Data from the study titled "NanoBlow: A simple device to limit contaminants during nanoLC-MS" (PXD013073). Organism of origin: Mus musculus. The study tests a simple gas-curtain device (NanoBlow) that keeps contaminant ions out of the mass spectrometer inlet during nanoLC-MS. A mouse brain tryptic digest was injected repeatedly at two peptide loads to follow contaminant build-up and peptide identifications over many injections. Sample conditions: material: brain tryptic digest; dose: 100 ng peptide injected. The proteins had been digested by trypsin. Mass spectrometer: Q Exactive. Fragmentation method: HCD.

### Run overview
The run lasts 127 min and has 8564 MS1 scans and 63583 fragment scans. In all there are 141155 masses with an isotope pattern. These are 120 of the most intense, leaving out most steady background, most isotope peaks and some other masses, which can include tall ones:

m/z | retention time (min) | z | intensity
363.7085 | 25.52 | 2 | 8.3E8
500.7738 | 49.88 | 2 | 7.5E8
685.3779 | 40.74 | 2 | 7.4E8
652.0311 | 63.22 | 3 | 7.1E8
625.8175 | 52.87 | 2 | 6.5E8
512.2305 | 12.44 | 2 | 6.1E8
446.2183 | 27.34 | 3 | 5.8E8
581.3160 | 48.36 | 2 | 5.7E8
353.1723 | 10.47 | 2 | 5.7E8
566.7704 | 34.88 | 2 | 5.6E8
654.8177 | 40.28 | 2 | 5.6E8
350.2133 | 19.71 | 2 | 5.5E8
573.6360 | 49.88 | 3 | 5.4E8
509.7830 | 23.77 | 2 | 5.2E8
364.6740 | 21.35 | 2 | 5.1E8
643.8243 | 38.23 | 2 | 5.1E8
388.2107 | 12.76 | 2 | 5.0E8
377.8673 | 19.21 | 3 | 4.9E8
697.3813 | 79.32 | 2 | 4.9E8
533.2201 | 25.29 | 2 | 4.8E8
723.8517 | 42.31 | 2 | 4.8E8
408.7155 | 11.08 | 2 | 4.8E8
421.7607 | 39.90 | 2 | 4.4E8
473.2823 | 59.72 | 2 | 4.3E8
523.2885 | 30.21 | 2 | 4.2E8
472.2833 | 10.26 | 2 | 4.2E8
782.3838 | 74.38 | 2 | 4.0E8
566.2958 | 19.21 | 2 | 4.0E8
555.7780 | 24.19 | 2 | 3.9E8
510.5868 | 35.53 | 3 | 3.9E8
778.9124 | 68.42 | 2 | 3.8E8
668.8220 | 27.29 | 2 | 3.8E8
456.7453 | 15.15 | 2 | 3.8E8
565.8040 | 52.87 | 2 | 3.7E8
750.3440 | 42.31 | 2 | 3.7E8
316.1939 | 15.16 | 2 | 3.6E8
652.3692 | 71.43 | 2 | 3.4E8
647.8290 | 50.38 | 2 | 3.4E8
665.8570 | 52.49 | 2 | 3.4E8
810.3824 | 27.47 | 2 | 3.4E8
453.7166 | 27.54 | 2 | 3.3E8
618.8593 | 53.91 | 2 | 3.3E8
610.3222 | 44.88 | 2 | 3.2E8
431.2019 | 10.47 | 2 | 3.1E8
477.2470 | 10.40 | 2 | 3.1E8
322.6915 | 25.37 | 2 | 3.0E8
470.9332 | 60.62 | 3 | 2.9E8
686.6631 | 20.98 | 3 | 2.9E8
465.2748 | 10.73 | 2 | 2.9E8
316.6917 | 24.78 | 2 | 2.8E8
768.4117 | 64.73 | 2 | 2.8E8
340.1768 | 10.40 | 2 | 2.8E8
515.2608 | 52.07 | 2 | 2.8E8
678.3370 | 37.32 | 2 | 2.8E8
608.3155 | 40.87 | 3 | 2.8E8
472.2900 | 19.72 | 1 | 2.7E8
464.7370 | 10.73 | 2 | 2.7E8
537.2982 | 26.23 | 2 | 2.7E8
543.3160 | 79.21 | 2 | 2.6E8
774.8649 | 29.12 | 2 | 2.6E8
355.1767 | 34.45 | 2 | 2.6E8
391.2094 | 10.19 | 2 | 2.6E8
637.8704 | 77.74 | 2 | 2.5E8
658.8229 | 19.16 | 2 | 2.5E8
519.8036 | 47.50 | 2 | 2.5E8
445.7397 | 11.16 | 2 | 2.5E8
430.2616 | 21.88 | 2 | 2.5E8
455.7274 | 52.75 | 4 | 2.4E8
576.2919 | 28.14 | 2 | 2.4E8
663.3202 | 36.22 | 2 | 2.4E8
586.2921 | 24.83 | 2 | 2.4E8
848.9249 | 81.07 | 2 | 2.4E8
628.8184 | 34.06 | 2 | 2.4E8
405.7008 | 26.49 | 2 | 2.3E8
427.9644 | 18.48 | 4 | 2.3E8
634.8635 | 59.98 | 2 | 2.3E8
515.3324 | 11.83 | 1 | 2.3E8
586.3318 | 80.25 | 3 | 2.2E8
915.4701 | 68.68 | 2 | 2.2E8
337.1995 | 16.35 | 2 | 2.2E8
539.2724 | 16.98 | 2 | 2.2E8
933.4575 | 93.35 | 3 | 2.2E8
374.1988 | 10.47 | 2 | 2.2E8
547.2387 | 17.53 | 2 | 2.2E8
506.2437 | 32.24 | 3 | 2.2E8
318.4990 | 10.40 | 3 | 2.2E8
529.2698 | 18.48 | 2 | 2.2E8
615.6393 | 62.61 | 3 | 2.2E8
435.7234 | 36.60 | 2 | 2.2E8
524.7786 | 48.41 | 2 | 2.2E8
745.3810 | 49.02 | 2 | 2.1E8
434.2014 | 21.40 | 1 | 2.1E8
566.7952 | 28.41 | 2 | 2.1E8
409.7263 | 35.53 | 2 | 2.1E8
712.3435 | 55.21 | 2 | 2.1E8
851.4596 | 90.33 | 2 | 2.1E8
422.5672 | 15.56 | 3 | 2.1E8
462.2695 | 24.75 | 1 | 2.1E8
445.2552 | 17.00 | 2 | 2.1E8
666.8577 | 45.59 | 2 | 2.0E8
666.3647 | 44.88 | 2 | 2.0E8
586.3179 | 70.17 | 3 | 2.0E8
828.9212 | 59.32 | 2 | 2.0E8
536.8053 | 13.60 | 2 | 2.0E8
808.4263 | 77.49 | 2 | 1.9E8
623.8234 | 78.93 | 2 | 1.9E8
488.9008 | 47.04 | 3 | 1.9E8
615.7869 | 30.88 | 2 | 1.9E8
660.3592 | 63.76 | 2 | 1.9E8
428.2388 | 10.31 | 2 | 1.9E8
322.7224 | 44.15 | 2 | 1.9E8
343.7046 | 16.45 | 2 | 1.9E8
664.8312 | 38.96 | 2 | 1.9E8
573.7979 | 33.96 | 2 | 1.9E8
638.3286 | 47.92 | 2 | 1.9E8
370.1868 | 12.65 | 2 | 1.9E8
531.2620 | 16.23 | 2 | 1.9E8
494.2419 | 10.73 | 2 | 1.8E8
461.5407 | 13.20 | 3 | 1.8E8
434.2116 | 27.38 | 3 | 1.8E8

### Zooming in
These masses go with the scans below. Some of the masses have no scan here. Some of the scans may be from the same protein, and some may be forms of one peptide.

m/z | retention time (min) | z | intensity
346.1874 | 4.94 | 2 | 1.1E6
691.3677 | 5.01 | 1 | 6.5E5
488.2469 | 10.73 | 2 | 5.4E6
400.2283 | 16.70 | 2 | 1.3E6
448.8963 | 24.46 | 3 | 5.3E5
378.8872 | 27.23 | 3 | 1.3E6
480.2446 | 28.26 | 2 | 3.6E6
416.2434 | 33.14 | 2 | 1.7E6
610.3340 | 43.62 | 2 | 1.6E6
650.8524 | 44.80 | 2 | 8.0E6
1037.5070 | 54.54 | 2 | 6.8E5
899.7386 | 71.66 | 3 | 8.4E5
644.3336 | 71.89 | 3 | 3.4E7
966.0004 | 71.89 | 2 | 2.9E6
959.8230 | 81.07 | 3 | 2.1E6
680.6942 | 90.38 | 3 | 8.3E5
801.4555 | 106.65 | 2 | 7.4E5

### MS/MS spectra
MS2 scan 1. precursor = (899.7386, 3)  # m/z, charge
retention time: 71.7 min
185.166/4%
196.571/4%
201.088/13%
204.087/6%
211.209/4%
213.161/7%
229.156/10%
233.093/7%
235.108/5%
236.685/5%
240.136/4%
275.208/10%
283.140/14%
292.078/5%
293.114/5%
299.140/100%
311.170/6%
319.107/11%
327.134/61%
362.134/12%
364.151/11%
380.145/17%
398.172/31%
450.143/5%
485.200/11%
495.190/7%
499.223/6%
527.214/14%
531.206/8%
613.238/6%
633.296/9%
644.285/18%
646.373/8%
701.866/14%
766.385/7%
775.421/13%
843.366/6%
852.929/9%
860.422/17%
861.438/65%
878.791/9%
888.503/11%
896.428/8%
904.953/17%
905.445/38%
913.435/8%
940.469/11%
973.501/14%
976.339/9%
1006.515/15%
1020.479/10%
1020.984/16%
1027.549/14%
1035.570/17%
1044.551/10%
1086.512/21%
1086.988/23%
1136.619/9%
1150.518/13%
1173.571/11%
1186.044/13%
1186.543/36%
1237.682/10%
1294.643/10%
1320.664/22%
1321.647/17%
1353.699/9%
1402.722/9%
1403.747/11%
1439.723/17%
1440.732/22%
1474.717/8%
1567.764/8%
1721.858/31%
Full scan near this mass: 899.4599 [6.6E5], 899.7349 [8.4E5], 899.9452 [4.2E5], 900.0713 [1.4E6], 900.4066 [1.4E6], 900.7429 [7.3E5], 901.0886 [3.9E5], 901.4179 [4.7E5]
Assigned peaks: int(AE) at 201.088; int(YA) at 235.108; y(2) at 275.208; int(PGQ) at 283.140; int(MC(+57.02)) at 292.078; a(2) at 299.140; int(C(+57.02)AS) at 319.107; b(2) at 327.134; int(YAE) at 364.151; b(3) at 398.172; int(PGQSD) at 485.200; int(YAEM) at 495.190; b(4) at 527.214; y(5) at 646.373; y(6) at 775.421; y(15)-NH3^2 at 852.929; y(15)^2 at 861.438; y(7) at 888.503; y(16)-NH3^2 at 896.428; y(16)^2 at 904.953; y(17)^2 at 940.469; y(18)^2 at 1020.479; y(18)^2 iso1 at 1020.984; y(8) at 1035.570; y(9) at 1136.619; y(20)^2 at 1150.518; y(21)^2 at 1186.044; y(21)^2 iso1 at 1186.543; y(10) at 1237.682; y(12) at 1439.723; y(12) iso1 at 1440.732; y(13) at 1567.764; y(15) at 1721.858
Ranking: {"YYAEMC(+57.02)ASPGQSDTTFLEEELKK": "99%"}
Source protein: Glucose 1,6-bisphosphate synthase (Pgm2l1, Q8CAA7)

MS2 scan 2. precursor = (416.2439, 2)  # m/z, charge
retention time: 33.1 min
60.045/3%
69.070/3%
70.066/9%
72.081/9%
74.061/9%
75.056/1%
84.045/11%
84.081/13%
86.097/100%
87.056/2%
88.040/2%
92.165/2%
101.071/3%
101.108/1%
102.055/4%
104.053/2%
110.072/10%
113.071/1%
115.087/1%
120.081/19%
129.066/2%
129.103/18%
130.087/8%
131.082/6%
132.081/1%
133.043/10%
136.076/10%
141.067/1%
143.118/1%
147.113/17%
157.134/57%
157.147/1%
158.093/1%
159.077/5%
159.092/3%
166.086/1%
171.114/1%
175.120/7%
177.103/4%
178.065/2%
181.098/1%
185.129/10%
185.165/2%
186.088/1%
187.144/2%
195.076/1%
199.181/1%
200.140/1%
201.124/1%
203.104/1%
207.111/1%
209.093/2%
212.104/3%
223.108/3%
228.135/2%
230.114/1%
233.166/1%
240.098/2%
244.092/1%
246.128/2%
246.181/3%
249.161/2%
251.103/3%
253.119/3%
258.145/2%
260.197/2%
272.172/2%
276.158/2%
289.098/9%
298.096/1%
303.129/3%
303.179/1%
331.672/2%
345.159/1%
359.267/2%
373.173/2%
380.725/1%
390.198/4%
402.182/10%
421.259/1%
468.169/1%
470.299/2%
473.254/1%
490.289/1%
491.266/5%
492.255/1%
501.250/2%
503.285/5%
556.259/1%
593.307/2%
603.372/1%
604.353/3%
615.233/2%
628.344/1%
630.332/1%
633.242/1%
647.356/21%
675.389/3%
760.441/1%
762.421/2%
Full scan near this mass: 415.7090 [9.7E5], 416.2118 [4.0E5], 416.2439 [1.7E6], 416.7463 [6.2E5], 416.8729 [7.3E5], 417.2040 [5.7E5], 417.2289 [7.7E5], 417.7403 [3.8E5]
Assigned peaks: immonium V at 72.081; immonium Q-NH3 at 84.045; immonium K-NH3 at 84.081; immonium L/I at 86.097; immonium Q at 101.071; immonium K at 101.108; y(1)-H2O at 129.103; y(1)-NH3 at 130.087; immonium C(cam) at 133.043; y(1) at 147.113; a(2) at 157.134; b(2) at 185.129; y(2) at 246.181; int(C(+57.02)Q) at 289.098; b(3) at 345.159; y(3) at 359.267; y(6)^2 at 380.725; int(IC(+57.02)Q) at 402.182; y(4)-NH3 at 470.299; int(C(+57.02)QLV) at 501.250; y(5)-NH3 at 630.332; y(5) at 647.356; y(6) at 760.441
Ranking: {"AIC(+57.02)QLVK": "95%"}
Source protein: WD repeat-containing protein 37 (Wdr37, Q8CBE3)
Likely also present: ASALAC(+57.02)LK, charge 2, m/z 417.23; its peaks: b(2) at 159.077; b(3) at 230.114; y(2) at 260.197; y(4) at 491.266; y(5) at 604.353; y(6) at 675.389; y(7) at 762.421

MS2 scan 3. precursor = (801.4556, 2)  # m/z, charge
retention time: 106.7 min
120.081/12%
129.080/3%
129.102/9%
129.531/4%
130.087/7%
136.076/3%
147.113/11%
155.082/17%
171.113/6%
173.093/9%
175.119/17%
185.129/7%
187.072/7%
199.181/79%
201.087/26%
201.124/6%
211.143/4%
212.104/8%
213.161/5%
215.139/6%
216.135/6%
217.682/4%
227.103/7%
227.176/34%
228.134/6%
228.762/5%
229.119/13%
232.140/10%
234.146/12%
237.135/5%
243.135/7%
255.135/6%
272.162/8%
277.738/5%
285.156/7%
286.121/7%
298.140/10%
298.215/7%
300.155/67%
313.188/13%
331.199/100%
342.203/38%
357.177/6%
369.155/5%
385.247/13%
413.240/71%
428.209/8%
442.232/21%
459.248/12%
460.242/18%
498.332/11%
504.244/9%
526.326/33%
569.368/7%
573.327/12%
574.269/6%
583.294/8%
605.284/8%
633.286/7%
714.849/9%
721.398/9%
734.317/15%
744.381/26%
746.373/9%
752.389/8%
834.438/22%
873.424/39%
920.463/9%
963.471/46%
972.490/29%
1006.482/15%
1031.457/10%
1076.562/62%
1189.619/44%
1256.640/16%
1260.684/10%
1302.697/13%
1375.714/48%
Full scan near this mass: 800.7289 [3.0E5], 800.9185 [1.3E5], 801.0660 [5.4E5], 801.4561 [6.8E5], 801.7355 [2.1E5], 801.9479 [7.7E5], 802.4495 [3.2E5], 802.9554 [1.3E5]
Assigned peaks: immonium F at 120.081; y(1)-H2O at 129.102; y(1)-NH3 at 130.087; y(1) at 147.113; int(AL) at 185.129; int(DA) at 187.072; a(2) at 199.181; int(ID-CO) at 201.124; int(IE-CO) at 215.139; y(2)-H2O at 216.135; int(EP) at 227.103; b(2) at 227.176; int(ID) at 229.119; y(2) at 234.146; int(IE) at 243.135; int(ALI) at 298.215; int(IDA) at 300.155; y(3)-H2O at 313.188; y(3) at 331.199; b(3) at 342.203; int(IEN) at 357.177; a(4) at 385.247; b(4) at 413.240; y(4)-H2O at 442.232; y(4) at 460.242; a(5) at 498.332; int(IENF) at 504.244; b(5) at 526.326; y(5) at 573.327; y(7) at 834.438; y(9) at 1076.562; y(11) at 1260.684; y(12) at 1375.714
Ranking: {"LIDALIENFLEPSK": "90%"}
Source protein: Glucose 1,6-bisphosphate synthase (Pgm2l1, Q8CAA7)

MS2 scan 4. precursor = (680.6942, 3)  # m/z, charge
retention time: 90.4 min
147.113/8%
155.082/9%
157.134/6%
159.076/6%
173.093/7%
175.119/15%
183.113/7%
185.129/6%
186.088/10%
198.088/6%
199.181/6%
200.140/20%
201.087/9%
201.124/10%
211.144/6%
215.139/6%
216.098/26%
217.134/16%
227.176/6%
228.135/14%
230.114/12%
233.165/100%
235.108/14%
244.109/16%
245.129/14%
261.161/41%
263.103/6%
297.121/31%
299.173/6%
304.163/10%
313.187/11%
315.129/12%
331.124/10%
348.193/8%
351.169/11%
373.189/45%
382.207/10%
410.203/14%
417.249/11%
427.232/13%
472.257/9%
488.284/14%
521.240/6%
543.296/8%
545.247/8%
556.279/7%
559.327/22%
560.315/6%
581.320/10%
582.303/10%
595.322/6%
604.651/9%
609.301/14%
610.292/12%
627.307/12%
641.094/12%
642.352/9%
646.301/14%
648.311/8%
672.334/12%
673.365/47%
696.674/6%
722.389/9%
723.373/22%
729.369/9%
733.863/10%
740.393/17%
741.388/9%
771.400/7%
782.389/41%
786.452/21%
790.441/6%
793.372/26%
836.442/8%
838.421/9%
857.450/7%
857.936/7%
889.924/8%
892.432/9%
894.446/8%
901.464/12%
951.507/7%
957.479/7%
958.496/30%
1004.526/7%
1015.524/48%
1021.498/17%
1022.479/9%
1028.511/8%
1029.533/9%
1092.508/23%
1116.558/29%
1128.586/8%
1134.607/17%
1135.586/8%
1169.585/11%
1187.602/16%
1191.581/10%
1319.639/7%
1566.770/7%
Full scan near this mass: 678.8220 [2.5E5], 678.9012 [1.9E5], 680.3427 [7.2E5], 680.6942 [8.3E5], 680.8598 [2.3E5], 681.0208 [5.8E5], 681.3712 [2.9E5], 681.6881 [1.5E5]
Assigned peaks: a(2) at 173.093; y(1) at 175.119; int(TGG-H2O) at 198.088; b(2) at 201.087; int(TGG) at 216.098; int(ATG) at 230.114; b(3)-H2O at 297.121; int(ANL) at 299.173; y(2) at 304.163; int(LQA) at 313.187; b(3) at 315.129; int(TGGD) at 331.124; b(4)-H2O at 410.203; y(3) at 417.249; int(ANLQ) at 427.232; y(4) at 488.284; b(5) at 556.279; y(5) at 559.327; b(6)-H2O at 609.301; b(6)-NH3 at 610.292; b(6) at 627.307; y(6) at 673.365; b(7)-H2O at 722.389; b(7)-NH3 at 723.373; b(7) at 740.393; y(7) at 786.452; b(8)-NH3 at 836.442; y(8) at 901.464; y(9) at 958.496; y(10) at 1015.524; y(11) at 1116.558; y(12)-H2O at 1169.585; y(12) at 1187.602
Ranking: {"EANLQALIATGGDINAAIER": "99%"}
Source protein: Ubiquilin-2 (Ubqln2, Q9QZM0) (or a close relative)
Likely also present: FLSQPFQVAEVFTGHM(+15.99)GK, charge 3, m/z 680.34; its peaks: y(1) at 147.113; b(2) at 261.161; b(3) at 348.193; y(3) at 351.169; y(5) at 545.247; y(6) at 646.301; y(7) at 793.372; y(8) at 892.432; y(11) at 1191.581; y(12) at 1319.639

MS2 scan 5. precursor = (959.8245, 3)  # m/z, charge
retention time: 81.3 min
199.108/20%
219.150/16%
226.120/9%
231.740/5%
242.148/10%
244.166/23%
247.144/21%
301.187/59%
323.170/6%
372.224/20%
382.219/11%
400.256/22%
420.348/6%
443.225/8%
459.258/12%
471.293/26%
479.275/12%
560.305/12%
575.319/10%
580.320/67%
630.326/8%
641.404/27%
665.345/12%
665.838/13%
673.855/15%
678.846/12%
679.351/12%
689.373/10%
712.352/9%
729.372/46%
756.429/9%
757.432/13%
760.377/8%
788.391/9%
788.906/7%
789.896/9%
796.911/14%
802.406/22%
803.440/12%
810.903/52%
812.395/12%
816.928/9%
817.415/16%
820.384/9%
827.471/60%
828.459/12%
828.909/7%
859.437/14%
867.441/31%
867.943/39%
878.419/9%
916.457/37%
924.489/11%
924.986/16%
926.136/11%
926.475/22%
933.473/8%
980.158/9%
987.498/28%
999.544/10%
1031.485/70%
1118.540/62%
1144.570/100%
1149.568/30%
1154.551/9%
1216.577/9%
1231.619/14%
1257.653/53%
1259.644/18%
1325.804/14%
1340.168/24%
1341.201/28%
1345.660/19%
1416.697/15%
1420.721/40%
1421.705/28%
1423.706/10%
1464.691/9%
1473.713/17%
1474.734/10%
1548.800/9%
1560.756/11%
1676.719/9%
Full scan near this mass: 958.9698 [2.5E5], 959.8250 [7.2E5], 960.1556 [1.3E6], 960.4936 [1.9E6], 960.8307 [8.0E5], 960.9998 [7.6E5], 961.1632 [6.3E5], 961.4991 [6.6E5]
Assigned peaks: b(2) at 199.108; int(PQ) at 226.120; int(LQ) at 242.148; y(2) at 244.166; y(3) at 301.187; int(PPQ) at 323.170; int(PQR) at 382.219; y(4) at 400.256; y(5) at 471.293; int(PPQR) at 479.275; b(5) at 580.320; y(7) at 641.404; b(12)^2 at 665.345; b(13)^2 at 729.372; y(8) at 756.429; b(14)^2 at 810.903; b(15)^2 at 867.441; b(15)^2 iso1 at 867.943; y(9) at 916.457; y(25)^3 at 926.136; y(25)^3 iso1 at 926.475; b(9) at 999.544; y(10) at 1031.485; y(11) at 1144.570; y(21)^2 at 1149.568; y(12) at 1257.653; y(24)^2 at 1340.168; y(13) at 1420.721
Ranking: {"TPPQRPPPQGC(+57.02)LQYILDC(+57.02)N(+0.98)GIAVGPK": "99%"}
Source protein: Isoform IIb of Synapsin-2 (Syn2, Q64332-2)

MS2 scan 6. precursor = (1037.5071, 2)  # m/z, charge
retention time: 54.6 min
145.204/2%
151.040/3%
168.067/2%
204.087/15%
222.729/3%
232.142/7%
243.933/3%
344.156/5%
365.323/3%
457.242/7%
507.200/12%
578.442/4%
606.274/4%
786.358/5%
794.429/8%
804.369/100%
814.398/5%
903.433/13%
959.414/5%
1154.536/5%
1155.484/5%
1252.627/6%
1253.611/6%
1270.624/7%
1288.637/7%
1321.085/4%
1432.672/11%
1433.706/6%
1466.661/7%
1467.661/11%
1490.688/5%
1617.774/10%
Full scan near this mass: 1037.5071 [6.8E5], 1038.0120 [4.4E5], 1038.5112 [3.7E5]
Assigned peaks: y(2) at 232.142; b(4) at 344.156; b(5) at 457.242; y(4) at 507.200; y(5) at 606.274; y(7)-H2O at 786.358; y(7) at 804.369; y(8) at 903.433; b(13)-NH3 at 1154.536; b(14)-H2O at 1252.627; b(14)-NH3 at 1253.611; b(14) at 1270.624; y(12) at 1288.637; y(14) at 1432.672; y(16) at 1617.774
Ranking: {"ASANLGQGSGSQLVPTVC(+57.02)N(+0.98)GR": "90%"}
Source protein: Metabotropic glutamate receptor 2 (Grm2, Q14BI2)

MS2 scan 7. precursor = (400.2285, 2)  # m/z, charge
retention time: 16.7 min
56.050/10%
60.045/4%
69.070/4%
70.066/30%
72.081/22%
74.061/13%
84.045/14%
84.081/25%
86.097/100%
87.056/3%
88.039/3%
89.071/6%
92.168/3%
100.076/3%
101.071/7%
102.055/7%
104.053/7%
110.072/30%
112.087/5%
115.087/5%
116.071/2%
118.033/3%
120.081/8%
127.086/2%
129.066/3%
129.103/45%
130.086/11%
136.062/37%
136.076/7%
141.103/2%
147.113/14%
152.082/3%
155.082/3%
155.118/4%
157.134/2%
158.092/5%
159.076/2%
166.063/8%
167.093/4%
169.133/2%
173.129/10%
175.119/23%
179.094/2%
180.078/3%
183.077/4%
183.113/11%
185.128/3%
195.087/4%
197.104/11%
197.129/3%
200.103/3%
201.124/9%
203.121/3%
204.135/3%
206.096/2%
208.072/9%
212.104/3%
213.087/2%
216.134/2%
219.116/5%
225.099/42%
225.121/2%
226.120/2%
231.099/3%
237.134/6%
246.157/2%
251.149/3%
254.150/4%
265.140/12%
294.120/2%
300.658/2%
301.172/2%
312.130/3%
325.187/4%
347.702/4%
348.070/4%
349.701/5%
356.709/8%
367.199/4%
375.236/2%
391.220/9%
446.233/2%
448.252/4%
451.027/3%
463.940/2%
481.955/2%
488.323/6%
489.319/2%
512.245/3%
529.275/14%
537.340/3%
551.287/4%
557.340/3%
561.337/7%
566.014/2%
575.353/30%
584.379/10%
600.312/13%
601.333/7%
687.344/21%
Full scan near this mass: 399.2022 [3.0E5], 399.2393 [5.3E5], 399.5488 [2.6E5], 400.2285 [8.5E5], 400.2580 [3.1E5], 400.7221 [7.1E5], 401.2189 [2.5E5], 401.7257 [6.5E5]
Assigned peaks: a(1) at 60.045; immonium L/I at 86.097; immonium H at 110.072; immonium R-NH3 at 112.087; y(1)-NH3 at 158.092; y(1) at 175.119; a(2) at 197.104; b(2) at 225.099; b(3)-H2O at 294.120; b(3) at 312.130; y(6)-H2O^2 at 347.702; y(6)^2 at 356.709; y(3) at 375.236; prec-H2O^2 at 391.220; y(4) at 488.323; b(5) at 512.245; y(5)-H2O at 557.340; y(5) at 575.353
Ranking: {"SHSLSIR": "99%"}
Source protein: WD repeat-containing protein 37 (Wdr37, Q8CBE3)

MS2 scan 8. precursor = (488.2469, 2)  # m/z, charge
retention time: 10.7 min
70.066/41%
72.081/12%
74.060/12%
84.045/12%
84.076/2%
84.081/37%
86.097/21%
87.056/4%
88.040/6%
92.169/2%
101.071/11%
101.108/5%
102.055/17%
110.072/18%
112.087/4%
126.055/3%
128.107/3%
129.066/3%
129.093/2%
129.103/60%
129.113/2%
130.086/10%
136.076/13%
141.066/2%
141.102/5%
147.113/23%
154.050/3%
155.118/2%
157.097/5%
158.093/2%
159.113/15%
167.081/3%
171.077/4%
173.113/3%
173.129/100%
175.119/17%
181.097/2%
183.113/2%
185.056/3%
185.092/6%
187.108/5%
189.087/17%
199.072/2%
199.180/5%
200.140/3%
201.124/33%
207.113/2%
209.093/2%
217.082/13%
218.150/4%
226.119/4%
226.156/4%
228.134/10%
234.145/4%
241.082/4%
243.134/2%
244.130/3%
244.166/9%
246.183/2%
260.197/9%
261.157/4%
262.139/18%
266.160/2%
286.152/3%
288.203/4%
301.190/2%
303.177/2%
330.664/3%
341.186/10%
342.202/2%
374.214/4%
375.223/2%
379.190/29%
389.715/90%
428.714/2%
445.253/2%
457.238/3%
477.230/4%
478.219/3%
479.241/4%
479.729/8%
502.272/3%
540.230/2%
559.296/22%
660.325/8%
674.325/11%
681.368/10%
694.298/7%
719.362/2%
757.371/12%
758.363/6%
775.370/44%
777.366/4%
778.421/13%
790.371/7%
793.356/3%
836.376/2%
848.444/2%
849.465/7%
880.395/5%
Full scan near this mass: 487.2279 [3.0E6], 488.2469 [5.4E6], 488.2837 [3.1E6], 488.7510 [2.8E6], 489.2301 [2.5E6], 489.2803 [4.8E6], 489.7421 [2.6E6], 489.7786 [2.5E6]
Assigned peaks: immonium V at 72.081; a(1) at 74.060; immonium Q-NH3 at 84.045; immonium D at 88.040; immonium Q at 101.071; immonium R-NH3 at 112.087; immonium R at 129.113; y(1)-NH3 at 158.093; a(2) at 173.129; y(1) at 175.119; b(2)-H2O at 183.113; b(2) at 201.124; y(2)-NH3 at 286.152; y(2) at 303.177; y(3) at 374.214; y(9)-H2O^2 at 428.714; y(4) at 445.253; prec-H2O^2 at 479.241; y(5) at 502.272; y(6) at 559.296; y(7) at 674.325; y(8) at 775.370
Ranking: {"TVTDGGAAQR": "99%"}
Source protein: Neurabin-1 (Ppp1r9a, H3BJD6)

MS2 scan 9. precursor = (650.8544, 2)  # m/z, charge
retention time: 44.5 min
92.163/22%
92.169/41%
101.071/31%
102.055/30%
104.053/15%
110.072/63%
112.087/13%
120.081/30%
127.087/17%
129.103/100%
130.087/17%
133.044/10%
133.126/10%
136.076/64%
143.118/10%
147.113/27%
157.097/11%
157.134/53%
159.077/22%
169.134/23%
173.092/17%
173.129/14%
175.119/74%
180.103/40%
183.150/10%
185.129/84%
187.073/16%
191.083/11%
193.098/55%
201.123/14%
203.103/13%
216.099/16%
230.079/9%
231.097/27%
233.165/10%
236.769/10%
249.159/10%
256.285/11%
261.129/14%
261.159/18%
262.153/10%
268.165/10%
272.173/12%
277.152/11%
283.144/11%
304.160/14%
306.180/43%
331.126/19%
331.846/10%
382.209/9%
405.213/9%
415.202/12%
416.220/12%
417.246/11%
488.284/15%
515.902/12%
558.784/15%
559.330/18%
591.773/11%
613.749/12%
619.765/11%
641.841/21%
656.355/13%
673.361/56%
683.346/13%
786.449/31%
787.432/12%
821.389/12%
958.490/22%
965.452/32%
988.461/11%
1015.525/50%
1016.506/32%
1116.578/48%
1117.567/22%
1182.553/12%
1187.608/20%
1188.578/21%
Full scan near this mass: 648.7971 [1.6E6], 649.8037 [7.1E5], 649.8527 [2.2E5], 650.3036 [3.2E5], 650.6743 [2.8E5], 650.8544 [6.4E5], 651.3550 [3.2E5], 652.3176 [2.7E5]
Relative to scan 4, this peptide measures about 739.37 Da lighter. Shared peaks include scan 4's y(4), y(5), y(6), y(7), y(9), y(10), y(11) and y(12).
Assigned peaks: immonium E at 102.055; immonium R-NH3 at 112.087; a(2) at 157.134; y(1) at 175.119; b(2) at 185.129; int(TGG) at 216.099; int(GGD) at 230.079; b(3)-H2O at 268.165; y(2) at 304.160; int(TGGD) at 331.126; b(5)-H2O at 382.209; y(3) at 417.246; y(4) at 488.284; y(11)^2 at 558.784; y(5) at 559.330; prec-H2O^2 at 641.841; y(6) at 673.361; y(7) at 786.449; y(9) at 958.490; y(10) at 1015.525; y(11) at 1116.578; y(12) at 1187.608
Ranking: {"IATGGDINAAIER": "99%"}
Source protein: Ubiquilin-2 (Ubqln2, Q9QZM0) (or a close relative)

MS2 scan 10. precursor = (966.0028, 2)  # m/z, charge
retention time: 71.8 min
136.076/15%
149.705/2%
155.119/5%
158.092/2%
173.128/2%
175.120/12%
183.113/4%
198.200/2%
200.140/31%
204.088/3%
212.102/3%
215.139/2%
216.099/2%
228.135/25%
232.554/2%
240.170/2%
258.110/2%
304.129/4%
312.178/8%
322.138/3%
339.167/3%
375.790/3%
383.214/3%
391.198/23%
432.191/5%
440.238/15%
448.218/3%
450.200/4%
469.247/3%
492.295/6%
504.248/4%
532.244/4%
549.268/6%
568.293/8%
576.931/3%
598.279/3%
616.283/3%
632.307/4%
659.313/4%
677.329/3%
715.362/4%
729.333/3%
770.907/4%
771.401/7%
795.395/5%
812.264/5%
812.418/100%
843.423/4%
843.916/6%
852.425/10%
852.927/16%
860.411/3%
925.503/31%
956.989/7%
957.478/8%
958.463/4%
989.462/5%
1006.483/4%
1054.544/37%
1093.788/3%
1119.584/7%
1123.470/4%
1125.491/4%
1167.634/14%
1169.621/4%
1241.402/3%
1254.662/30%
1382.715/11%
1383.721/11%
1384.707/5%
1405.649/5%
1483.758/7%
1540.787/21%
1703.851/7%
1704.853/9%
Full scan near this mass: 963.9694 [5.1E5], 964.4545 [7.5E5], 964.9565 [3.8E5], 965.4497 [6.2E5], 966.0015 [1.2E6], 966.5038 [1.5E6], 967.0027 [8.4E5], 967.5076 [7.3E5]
Assigned peaks: immonium Y at 136.076; y(1)-NH3 at 158.092; y(1) at 175.120; a(2) at 200.140; int(QS) at 216.099; b(2) at 228.135; int(YGT-H2O) at 304.129; y(2) at 312.178; int(YGT) at 322.138; y(3) at 383.214; b(3) at 391.198; y(4) at 440.238; b(4) at 448.218; int(YGTQ) at 450.200; b(5)-NH3 at 532.244; b(5) at 549.268; y(5) at 568.293; b(6)-H2O at 659.313; b(6) at 677.329; y(6) at 715.362; y(14)^2 at 770.907; y(7)-NH3 at 795.395; y(7) at 812.418; y(15)-H2O^2 at 843.423; y(15)-NH3^2 at 843.916; y(15)^2 at 852.425; y(15)^2 iso1 at 852.927; b(8)-NH3 at 860.411; y(8) at 925.503; prec-H2O^2 at 956.989; prec-NH3^2 at 957.478; b(9)-NH3 at 989.462; b(9) at 1006.483; y(9) at 1054.544; b(10) at 1119.584; y(10) at 1167.634; y(11) at 1254.662; y(12) at 1382.715; y(12) iso1 at 1383.721; y(13) at 1483.758; y(14) at 1540.787; y(15) at 1703.851; y(15) iso1 at 1704.853
Ranking: {"NLYGTQSLELPFQGAHR": "99%"}
Source protein: Myelin-associated glycoprotein (Mag, P20917)

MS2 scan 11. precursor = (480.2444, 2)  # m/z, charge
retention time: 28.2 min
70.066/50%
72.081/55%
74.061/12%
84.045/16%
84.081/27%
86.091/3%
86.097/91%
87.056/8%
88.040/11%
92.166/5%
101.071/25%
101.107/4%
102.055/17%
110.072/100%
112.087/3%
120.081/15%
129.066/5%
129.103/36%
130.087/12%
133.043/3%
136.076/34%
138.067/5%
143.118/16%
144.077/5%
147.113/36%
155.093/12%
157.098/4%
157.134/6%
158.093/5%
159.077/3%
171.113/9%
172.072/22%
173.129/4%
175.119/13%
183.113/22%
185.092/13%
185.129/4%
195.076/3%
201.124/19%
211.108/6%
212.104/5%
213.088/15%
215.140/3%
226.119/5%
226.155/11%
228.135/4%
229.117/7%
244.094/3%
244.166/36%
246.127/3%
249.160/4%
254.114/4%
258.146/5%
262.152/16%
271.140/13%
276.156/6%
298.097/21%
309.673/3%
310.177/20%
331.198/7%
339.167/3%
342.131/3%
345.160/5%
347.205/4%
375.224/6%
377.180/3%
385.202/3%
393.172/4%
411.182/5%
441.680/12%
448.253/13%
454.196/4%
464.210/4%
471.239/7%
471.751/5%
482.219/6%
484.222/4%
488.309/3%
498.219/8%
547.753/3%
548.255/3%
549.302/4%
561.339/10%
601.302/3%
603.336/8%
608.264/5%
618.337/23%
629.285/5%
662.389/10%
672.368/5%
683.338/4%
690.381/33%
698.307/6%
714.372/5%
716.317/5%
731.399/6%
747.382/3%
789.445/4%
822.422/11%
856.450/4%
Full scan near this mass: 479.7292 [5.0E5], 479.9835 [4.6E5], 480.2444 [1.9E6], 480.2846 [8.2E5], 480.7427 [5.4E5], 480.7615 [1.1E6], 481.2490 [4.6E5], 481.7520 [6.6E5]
Assigned peaks: immonium P at 70.066; immonium K-NH3 at 84.081; immonium L/I at 86.097; immonium K at 101.107; immonium H at 110.072; immonium F at 120.081; y(1)-H2O at 129.103; y(1)-NH3 at 130.087; immonium C(cam) at 133.043; y(1) at 147.113; y(2)-H2O at 226.155; y(2) at 244.166; b(2) at 298.097; y(3) at 331.198; int(C(+57.02)LA) at 345.160; b(3)-H2O at 393.172; b(3) at 411.182; b(4)-H2O at 464.210; prec-H2O^2 at 471.239; b(4) at 482.219; y(5) at 549.302; b(5) at 629.285; y(6) at 662.389; b(6)-H2O at 698.307; b(6) at 716.317; y(7) at 822.422
Ranking: {"HC(+57.02)LAFSPK": "99%"}
Source protein: Protein shisa-4 (Shisa4, Q8CA71)
Likely also present: NGVELTATR, charge 2, m/z 480.76; its peaks: b(2) at 172.072; y(1) at 175.119; b(3) at 271.140; y(3) at 347.205; y(4) at 448.253; y(5) at 561.339; y(6) at 690.381; y(7) at 789.445

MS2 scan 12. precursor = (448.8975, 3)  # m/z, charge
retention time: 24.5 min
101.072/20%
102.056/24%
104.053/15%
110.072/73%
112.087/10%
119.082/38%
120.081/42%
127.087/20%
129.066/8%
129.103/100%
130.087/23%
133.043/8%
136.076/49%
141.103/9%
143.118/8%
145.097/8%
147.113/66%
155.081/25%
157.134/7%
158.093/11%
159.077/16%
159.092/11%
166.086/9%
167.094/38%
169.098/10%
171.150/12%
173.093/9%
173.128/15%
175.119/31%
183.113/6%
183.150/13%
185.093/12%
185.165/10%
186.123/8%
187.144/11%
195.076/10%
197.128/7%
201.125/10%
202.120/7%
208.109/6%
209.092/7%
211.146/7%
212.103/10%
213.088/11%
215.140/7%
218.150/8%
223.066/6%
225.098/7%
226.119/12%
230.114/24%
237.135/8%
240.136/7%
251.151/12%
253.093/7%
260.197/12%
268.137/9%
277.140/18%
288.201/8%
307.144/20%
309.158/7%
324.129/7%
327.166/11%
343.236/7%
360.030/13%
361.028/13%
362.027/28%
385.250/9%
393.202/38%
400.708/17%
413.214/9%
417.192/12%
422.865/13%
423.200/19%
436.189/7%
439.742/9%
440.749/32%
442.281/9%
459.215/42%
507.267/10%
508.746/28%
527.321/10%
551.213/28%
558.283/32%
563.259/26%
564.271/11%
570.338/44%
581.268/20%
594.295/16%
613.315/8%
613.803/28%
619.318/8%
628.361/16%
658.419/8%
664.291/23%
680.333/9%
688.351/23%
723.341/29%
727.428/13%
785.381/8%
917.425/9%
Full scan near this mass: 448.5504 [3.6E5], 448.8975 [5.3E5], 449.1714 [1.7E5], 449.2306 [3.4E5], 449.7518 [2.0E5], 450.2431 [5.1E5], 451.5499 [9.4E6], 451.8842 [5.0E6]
Assigned peaks: immonium Q at 101.072; immonium E at 102.056; immonium H at 110.072; immonium R-NH3 at 112.087; immonium F at 120.081; y(1)-NH3 at 158.093; y(1) at 175.119; a(2) at 202.120; b(2)-H2O at 212.103; b(2)-NH3 at 213.088; b(2) at 230.114; int(VH(+57.02)E) at 423.200; y(7)^2 at 459.215; y(4) at 507.267; y(8)^2 at 508.746; y(9)^2 at 558.283; y(5) at 594.295; y(10)-NH3^2 at 613.803; y(6) at 723.341; y(7) at 917.425
Ranking: {"TQVVH(+57.02)ESFQGR": "75%"}
Source protein: Myelin-associated glycoprotein (Mag, P20917), if the peptide is right

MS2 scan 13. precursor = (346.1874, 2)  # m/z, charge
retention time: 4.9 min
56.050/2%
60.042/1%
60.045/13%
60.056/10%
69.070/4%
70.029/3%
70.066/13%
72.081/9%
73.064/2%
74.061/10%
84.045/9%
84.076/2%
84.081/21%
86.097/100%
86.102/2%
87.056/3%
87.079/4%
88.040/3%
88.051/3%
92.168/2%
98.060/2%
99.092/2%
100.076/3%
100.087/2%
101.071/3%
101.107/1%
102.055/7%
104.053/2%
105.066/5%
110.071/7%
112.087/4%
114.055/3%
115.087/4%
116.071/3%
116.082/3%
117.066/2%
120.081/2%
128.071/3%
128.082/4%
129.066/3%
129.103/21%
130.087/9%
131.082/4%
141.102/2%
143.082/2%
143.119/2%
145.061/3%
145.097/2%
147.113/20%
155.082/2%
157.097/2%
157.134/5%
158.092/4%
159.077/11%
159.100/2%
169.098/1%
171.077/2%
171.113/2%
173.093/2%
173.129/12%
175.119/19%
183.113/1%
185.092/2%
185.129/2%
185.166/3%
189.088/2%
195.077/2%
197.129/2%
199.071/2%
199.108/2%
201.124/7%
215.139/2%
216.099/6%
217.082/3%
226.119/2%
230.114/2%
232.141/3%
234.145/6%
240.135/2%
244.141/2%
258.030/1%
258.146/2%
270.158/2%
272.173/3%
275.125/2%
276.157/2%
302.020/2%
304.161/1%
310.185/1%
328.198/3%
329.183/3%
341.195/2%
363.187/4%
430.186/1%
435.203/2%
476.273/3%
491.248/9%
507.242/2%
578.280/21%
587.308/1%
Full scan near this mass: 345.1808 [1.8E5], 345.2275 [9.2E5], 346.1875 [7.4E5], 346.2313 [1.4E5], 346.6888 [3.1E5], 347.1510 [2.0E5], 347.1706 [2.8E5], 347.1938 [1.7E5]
Assigned peaks: immonium S at 60.045; immonium E-H2O at 84.045; immonium K-NH3 at 84.081; immonium L/I at 86.097; immonium K at 101.107; immonium E at 102.055; y(1)-H2O at 129.103; y(1)-NH3 at 130.087; y(1) at 147.113; a(2) at 173.129; b(2)-H2O at 183.113; b(2) at 201.124; int(SGA) at 216.099; b(3)-H2O at 240.135; b(3) at 258.146; y(2) at 276.157; b(4) at 329.183; y(3) at 363.187; y(5) at 491.248; y(6) at 578.280
Ranking: {"ISGASEK": "98%"}
Source protein: Glutamate dehydrogenase 1, mitochondrial (Glud1, P26443)

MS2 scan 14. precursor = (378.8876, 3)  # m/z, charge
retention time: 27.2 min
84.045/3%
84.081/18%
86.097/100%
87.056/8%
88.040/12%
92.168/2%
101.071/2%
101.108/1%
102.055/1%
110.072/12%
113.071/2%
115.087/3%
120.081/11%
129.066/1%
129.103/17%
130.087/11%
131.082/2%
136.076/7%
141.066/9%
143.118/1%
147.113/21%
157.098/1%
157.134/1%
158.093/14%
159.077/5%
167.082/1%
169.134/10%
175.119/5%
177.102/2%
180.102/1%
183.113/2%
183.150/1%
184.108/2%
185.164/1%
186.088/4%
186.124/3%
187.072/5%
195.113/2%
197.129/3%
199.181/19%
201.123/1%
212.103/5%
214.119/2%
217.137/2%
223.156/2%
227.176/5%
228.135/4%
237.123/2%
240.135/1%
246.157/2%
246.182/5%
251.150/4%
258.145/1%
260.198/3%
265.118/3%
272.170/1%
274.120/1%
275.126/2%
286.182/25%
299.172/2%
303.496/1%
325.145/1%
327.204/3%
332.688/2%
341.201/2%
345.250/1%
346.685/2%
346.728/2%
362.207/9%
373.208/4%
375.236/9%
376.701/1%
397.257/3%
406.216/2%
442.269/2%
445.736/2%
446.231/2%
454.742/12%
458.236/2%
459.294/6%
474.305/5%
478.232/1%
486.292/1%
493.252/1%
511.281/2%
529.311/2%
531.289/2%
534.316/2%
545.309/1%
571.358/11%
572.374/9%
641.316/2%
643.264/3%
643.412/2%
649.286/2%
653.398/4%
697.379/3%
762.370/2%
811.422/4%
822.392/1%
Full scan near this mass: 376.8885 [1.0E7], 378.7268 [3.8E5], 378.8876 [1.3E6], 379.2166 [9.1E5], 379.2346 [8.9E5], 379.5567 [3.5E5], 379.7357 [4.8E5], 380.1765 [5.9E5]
Assigned peaks: immonium K-NH3 at 84.081; immonium L/I at 86.097; immonium N at 87.056; immonium K at 101.108; immonium H at 110.072; y(1)-H2O at 129.103; y(1)-NH3 at 130.087; immonium Y at 136.076; y(1) at 147.113; a(2) at 199.181; b(2) at 227.176; y(2) at 260.198; y(7)^3 at 303.496; prec-NH3^3 at 373.208; y(3) at 397.257; y(6)^2 at 406.216; y(7)-NH3^2 at 446.231; y(7)^2 at 454.742; y(8)^2 at 511.281; y(4) at 534.316; int(PNYHH) at 649.286; y(5) at 697.379; int(PNYHHL) at 762.370; y(6) at 811.422
Ranking: {"ILPNYHHLK": "99%"}
Source protein: Dynactin subunit 6 (Dctn6, Q9WUB4)

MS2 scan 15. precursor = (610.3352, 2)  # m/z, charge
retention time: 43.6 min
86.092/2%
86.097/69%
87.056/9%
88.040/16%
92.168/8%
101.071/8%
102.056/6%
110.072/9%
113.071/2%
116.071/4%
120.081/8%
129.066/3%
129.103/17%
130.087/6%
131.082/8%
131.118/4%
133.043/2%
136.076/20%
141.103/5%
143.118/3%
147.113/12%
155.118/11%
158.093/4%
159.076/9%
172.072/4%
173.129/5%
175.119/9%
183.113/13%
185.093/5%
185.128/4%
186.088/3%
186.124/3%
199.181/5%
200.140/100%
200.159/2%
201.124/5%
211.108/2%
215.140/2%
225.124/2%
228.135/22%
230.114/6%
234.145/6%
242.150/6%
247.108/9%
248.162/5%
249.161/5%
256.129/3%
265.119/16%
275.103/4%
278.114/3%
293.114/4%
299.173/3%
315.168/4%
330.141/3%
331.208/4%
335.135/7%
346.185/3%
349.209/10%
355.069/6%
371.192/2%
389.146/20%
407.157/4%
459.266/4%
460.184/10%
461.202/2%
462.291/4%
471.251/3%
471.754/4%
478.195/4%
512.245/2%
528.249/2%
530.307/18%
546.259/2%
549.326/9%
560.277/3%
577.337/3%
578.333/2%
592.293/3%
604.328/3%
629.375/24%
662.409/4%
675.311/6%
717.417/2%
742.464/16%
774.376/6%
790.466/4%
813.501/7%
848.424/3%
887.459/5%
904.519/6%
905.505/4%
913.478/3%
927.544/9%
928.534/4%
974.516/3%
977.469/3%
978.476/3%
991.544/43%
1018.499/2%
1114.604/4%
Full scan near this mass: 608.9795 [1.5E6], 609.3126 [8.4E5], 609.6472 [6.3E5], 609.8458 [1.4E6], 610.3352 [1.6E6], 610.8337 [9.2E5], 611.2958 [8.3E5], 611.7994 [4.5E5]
Assigned peaks: immonium L/I at 86.097; immonium N at 87.056; immonium Q at 101.071; a(1) at 102.056; immonium Y at 136.076; y(1)-NH3 at 158.093; y(1) at 175.119; a(2) at 265.119; b(2)-H2O at 275.103; b(2) at 293.114; int(NAL) at 299.173; y(3) at 331.208; b(3)-H2O at 389.146; b(3) at 407.157; y(4) at 459.266; b(4)-H2O at 460.184; b(4) at 478.195; y(5) at 530.307; y(6) at 629.375; y(7) at 742.464; y(8) at 813.501; y(9) at 927.544
Ranking: {"EYNALVAQGVR": "90%"}
Source protein: Mth938 domain-containing protein (Aamdc, Q8R0P4)
Likely also present: GNYLVDVDGNR, charge 2, m/z 611.30; its peaks: b(2) at 172.072; b(3) at 335.135; y(3) at 346.185; y(5) at 560.277; y(6) at 675.311; y(7) at 774.376; y(8) at 887.459

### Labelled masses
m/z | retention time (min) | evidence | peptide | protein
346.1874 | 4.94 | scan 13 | ISGASEK | Glud1
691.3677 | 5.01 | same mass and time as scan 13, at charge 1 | ISGASEK | Glud1
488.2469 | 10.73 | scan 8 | TVTDGGAAQR | Ppp1r9a
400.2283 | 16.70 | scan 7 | SHSLSIR | Wdr37
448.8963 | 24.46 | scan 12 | TQVVH(+57.02)ESFQGR (uncertain) | Mag, if the peptide is right
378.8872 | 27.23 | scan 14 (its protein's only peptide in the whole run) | ILPNYHHLK | Dctn6 (rests on one peptide)
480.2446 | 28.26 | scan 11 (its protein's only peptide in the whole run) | HC(+57.02)LAFSPK | Shisa4 (rests on one peptide)
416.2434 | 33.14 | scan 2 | AIC(+57.02)QLVK | Wdr37
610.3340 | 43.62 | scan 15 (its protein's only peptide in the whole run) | EYNALVAQGVR | Aamdc (rests on one peptide)
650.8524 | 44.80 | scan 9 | IATGGDINAAIER | Ubqln2 (or a close relative)
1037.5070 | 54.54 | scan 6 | ASANLGQGSGSQLVPTVC(+57.02)N(+0.98)GR | Grm2
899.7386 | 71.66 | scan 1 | YYAEMC(+57.02)ASPGQSDTTFLEEELKK | Pgm2l1
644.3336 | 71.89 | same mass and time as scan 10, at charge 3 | NLYGTQSLELPFQGAHR | Mag
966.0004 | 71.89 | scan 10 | NLYGTQSLELPFQGAHR | Mag
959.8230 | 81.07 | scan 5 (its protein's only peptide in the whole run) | TPPQRPPPQGC(+57.02)LQYILDC(+57.02)N(+0.98)GIAVGPK | Syn2 (rests on one peptide)
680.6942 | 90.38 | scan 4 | EANLQALIATGGDINAAIER | Ubqln2 (or a close relative)
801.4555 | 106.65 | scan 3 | LIDALIENFLEPSK | Pgm2l1

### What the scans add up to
- Scans 1 and 3: 2 peptides of Glucose 1,6-bisphosphate synthase (Pgm2l1, Q8CAA7). These scans cover residues 577-613 of its 621 residues.
- Scans 2 and 7: 2 peptides of WD repeat-containing protein 37 (Wdr37, Q8CBE3). These scans cover residues 20-26 and 144-150 of its 496 residues.
- Scans 4 and 9: 2 peptides of Ubiquilin-2 (Ubqln2, Q9QZM0). These scans cover residues 612-631 of its 638 residues. Each could also come from a close relative.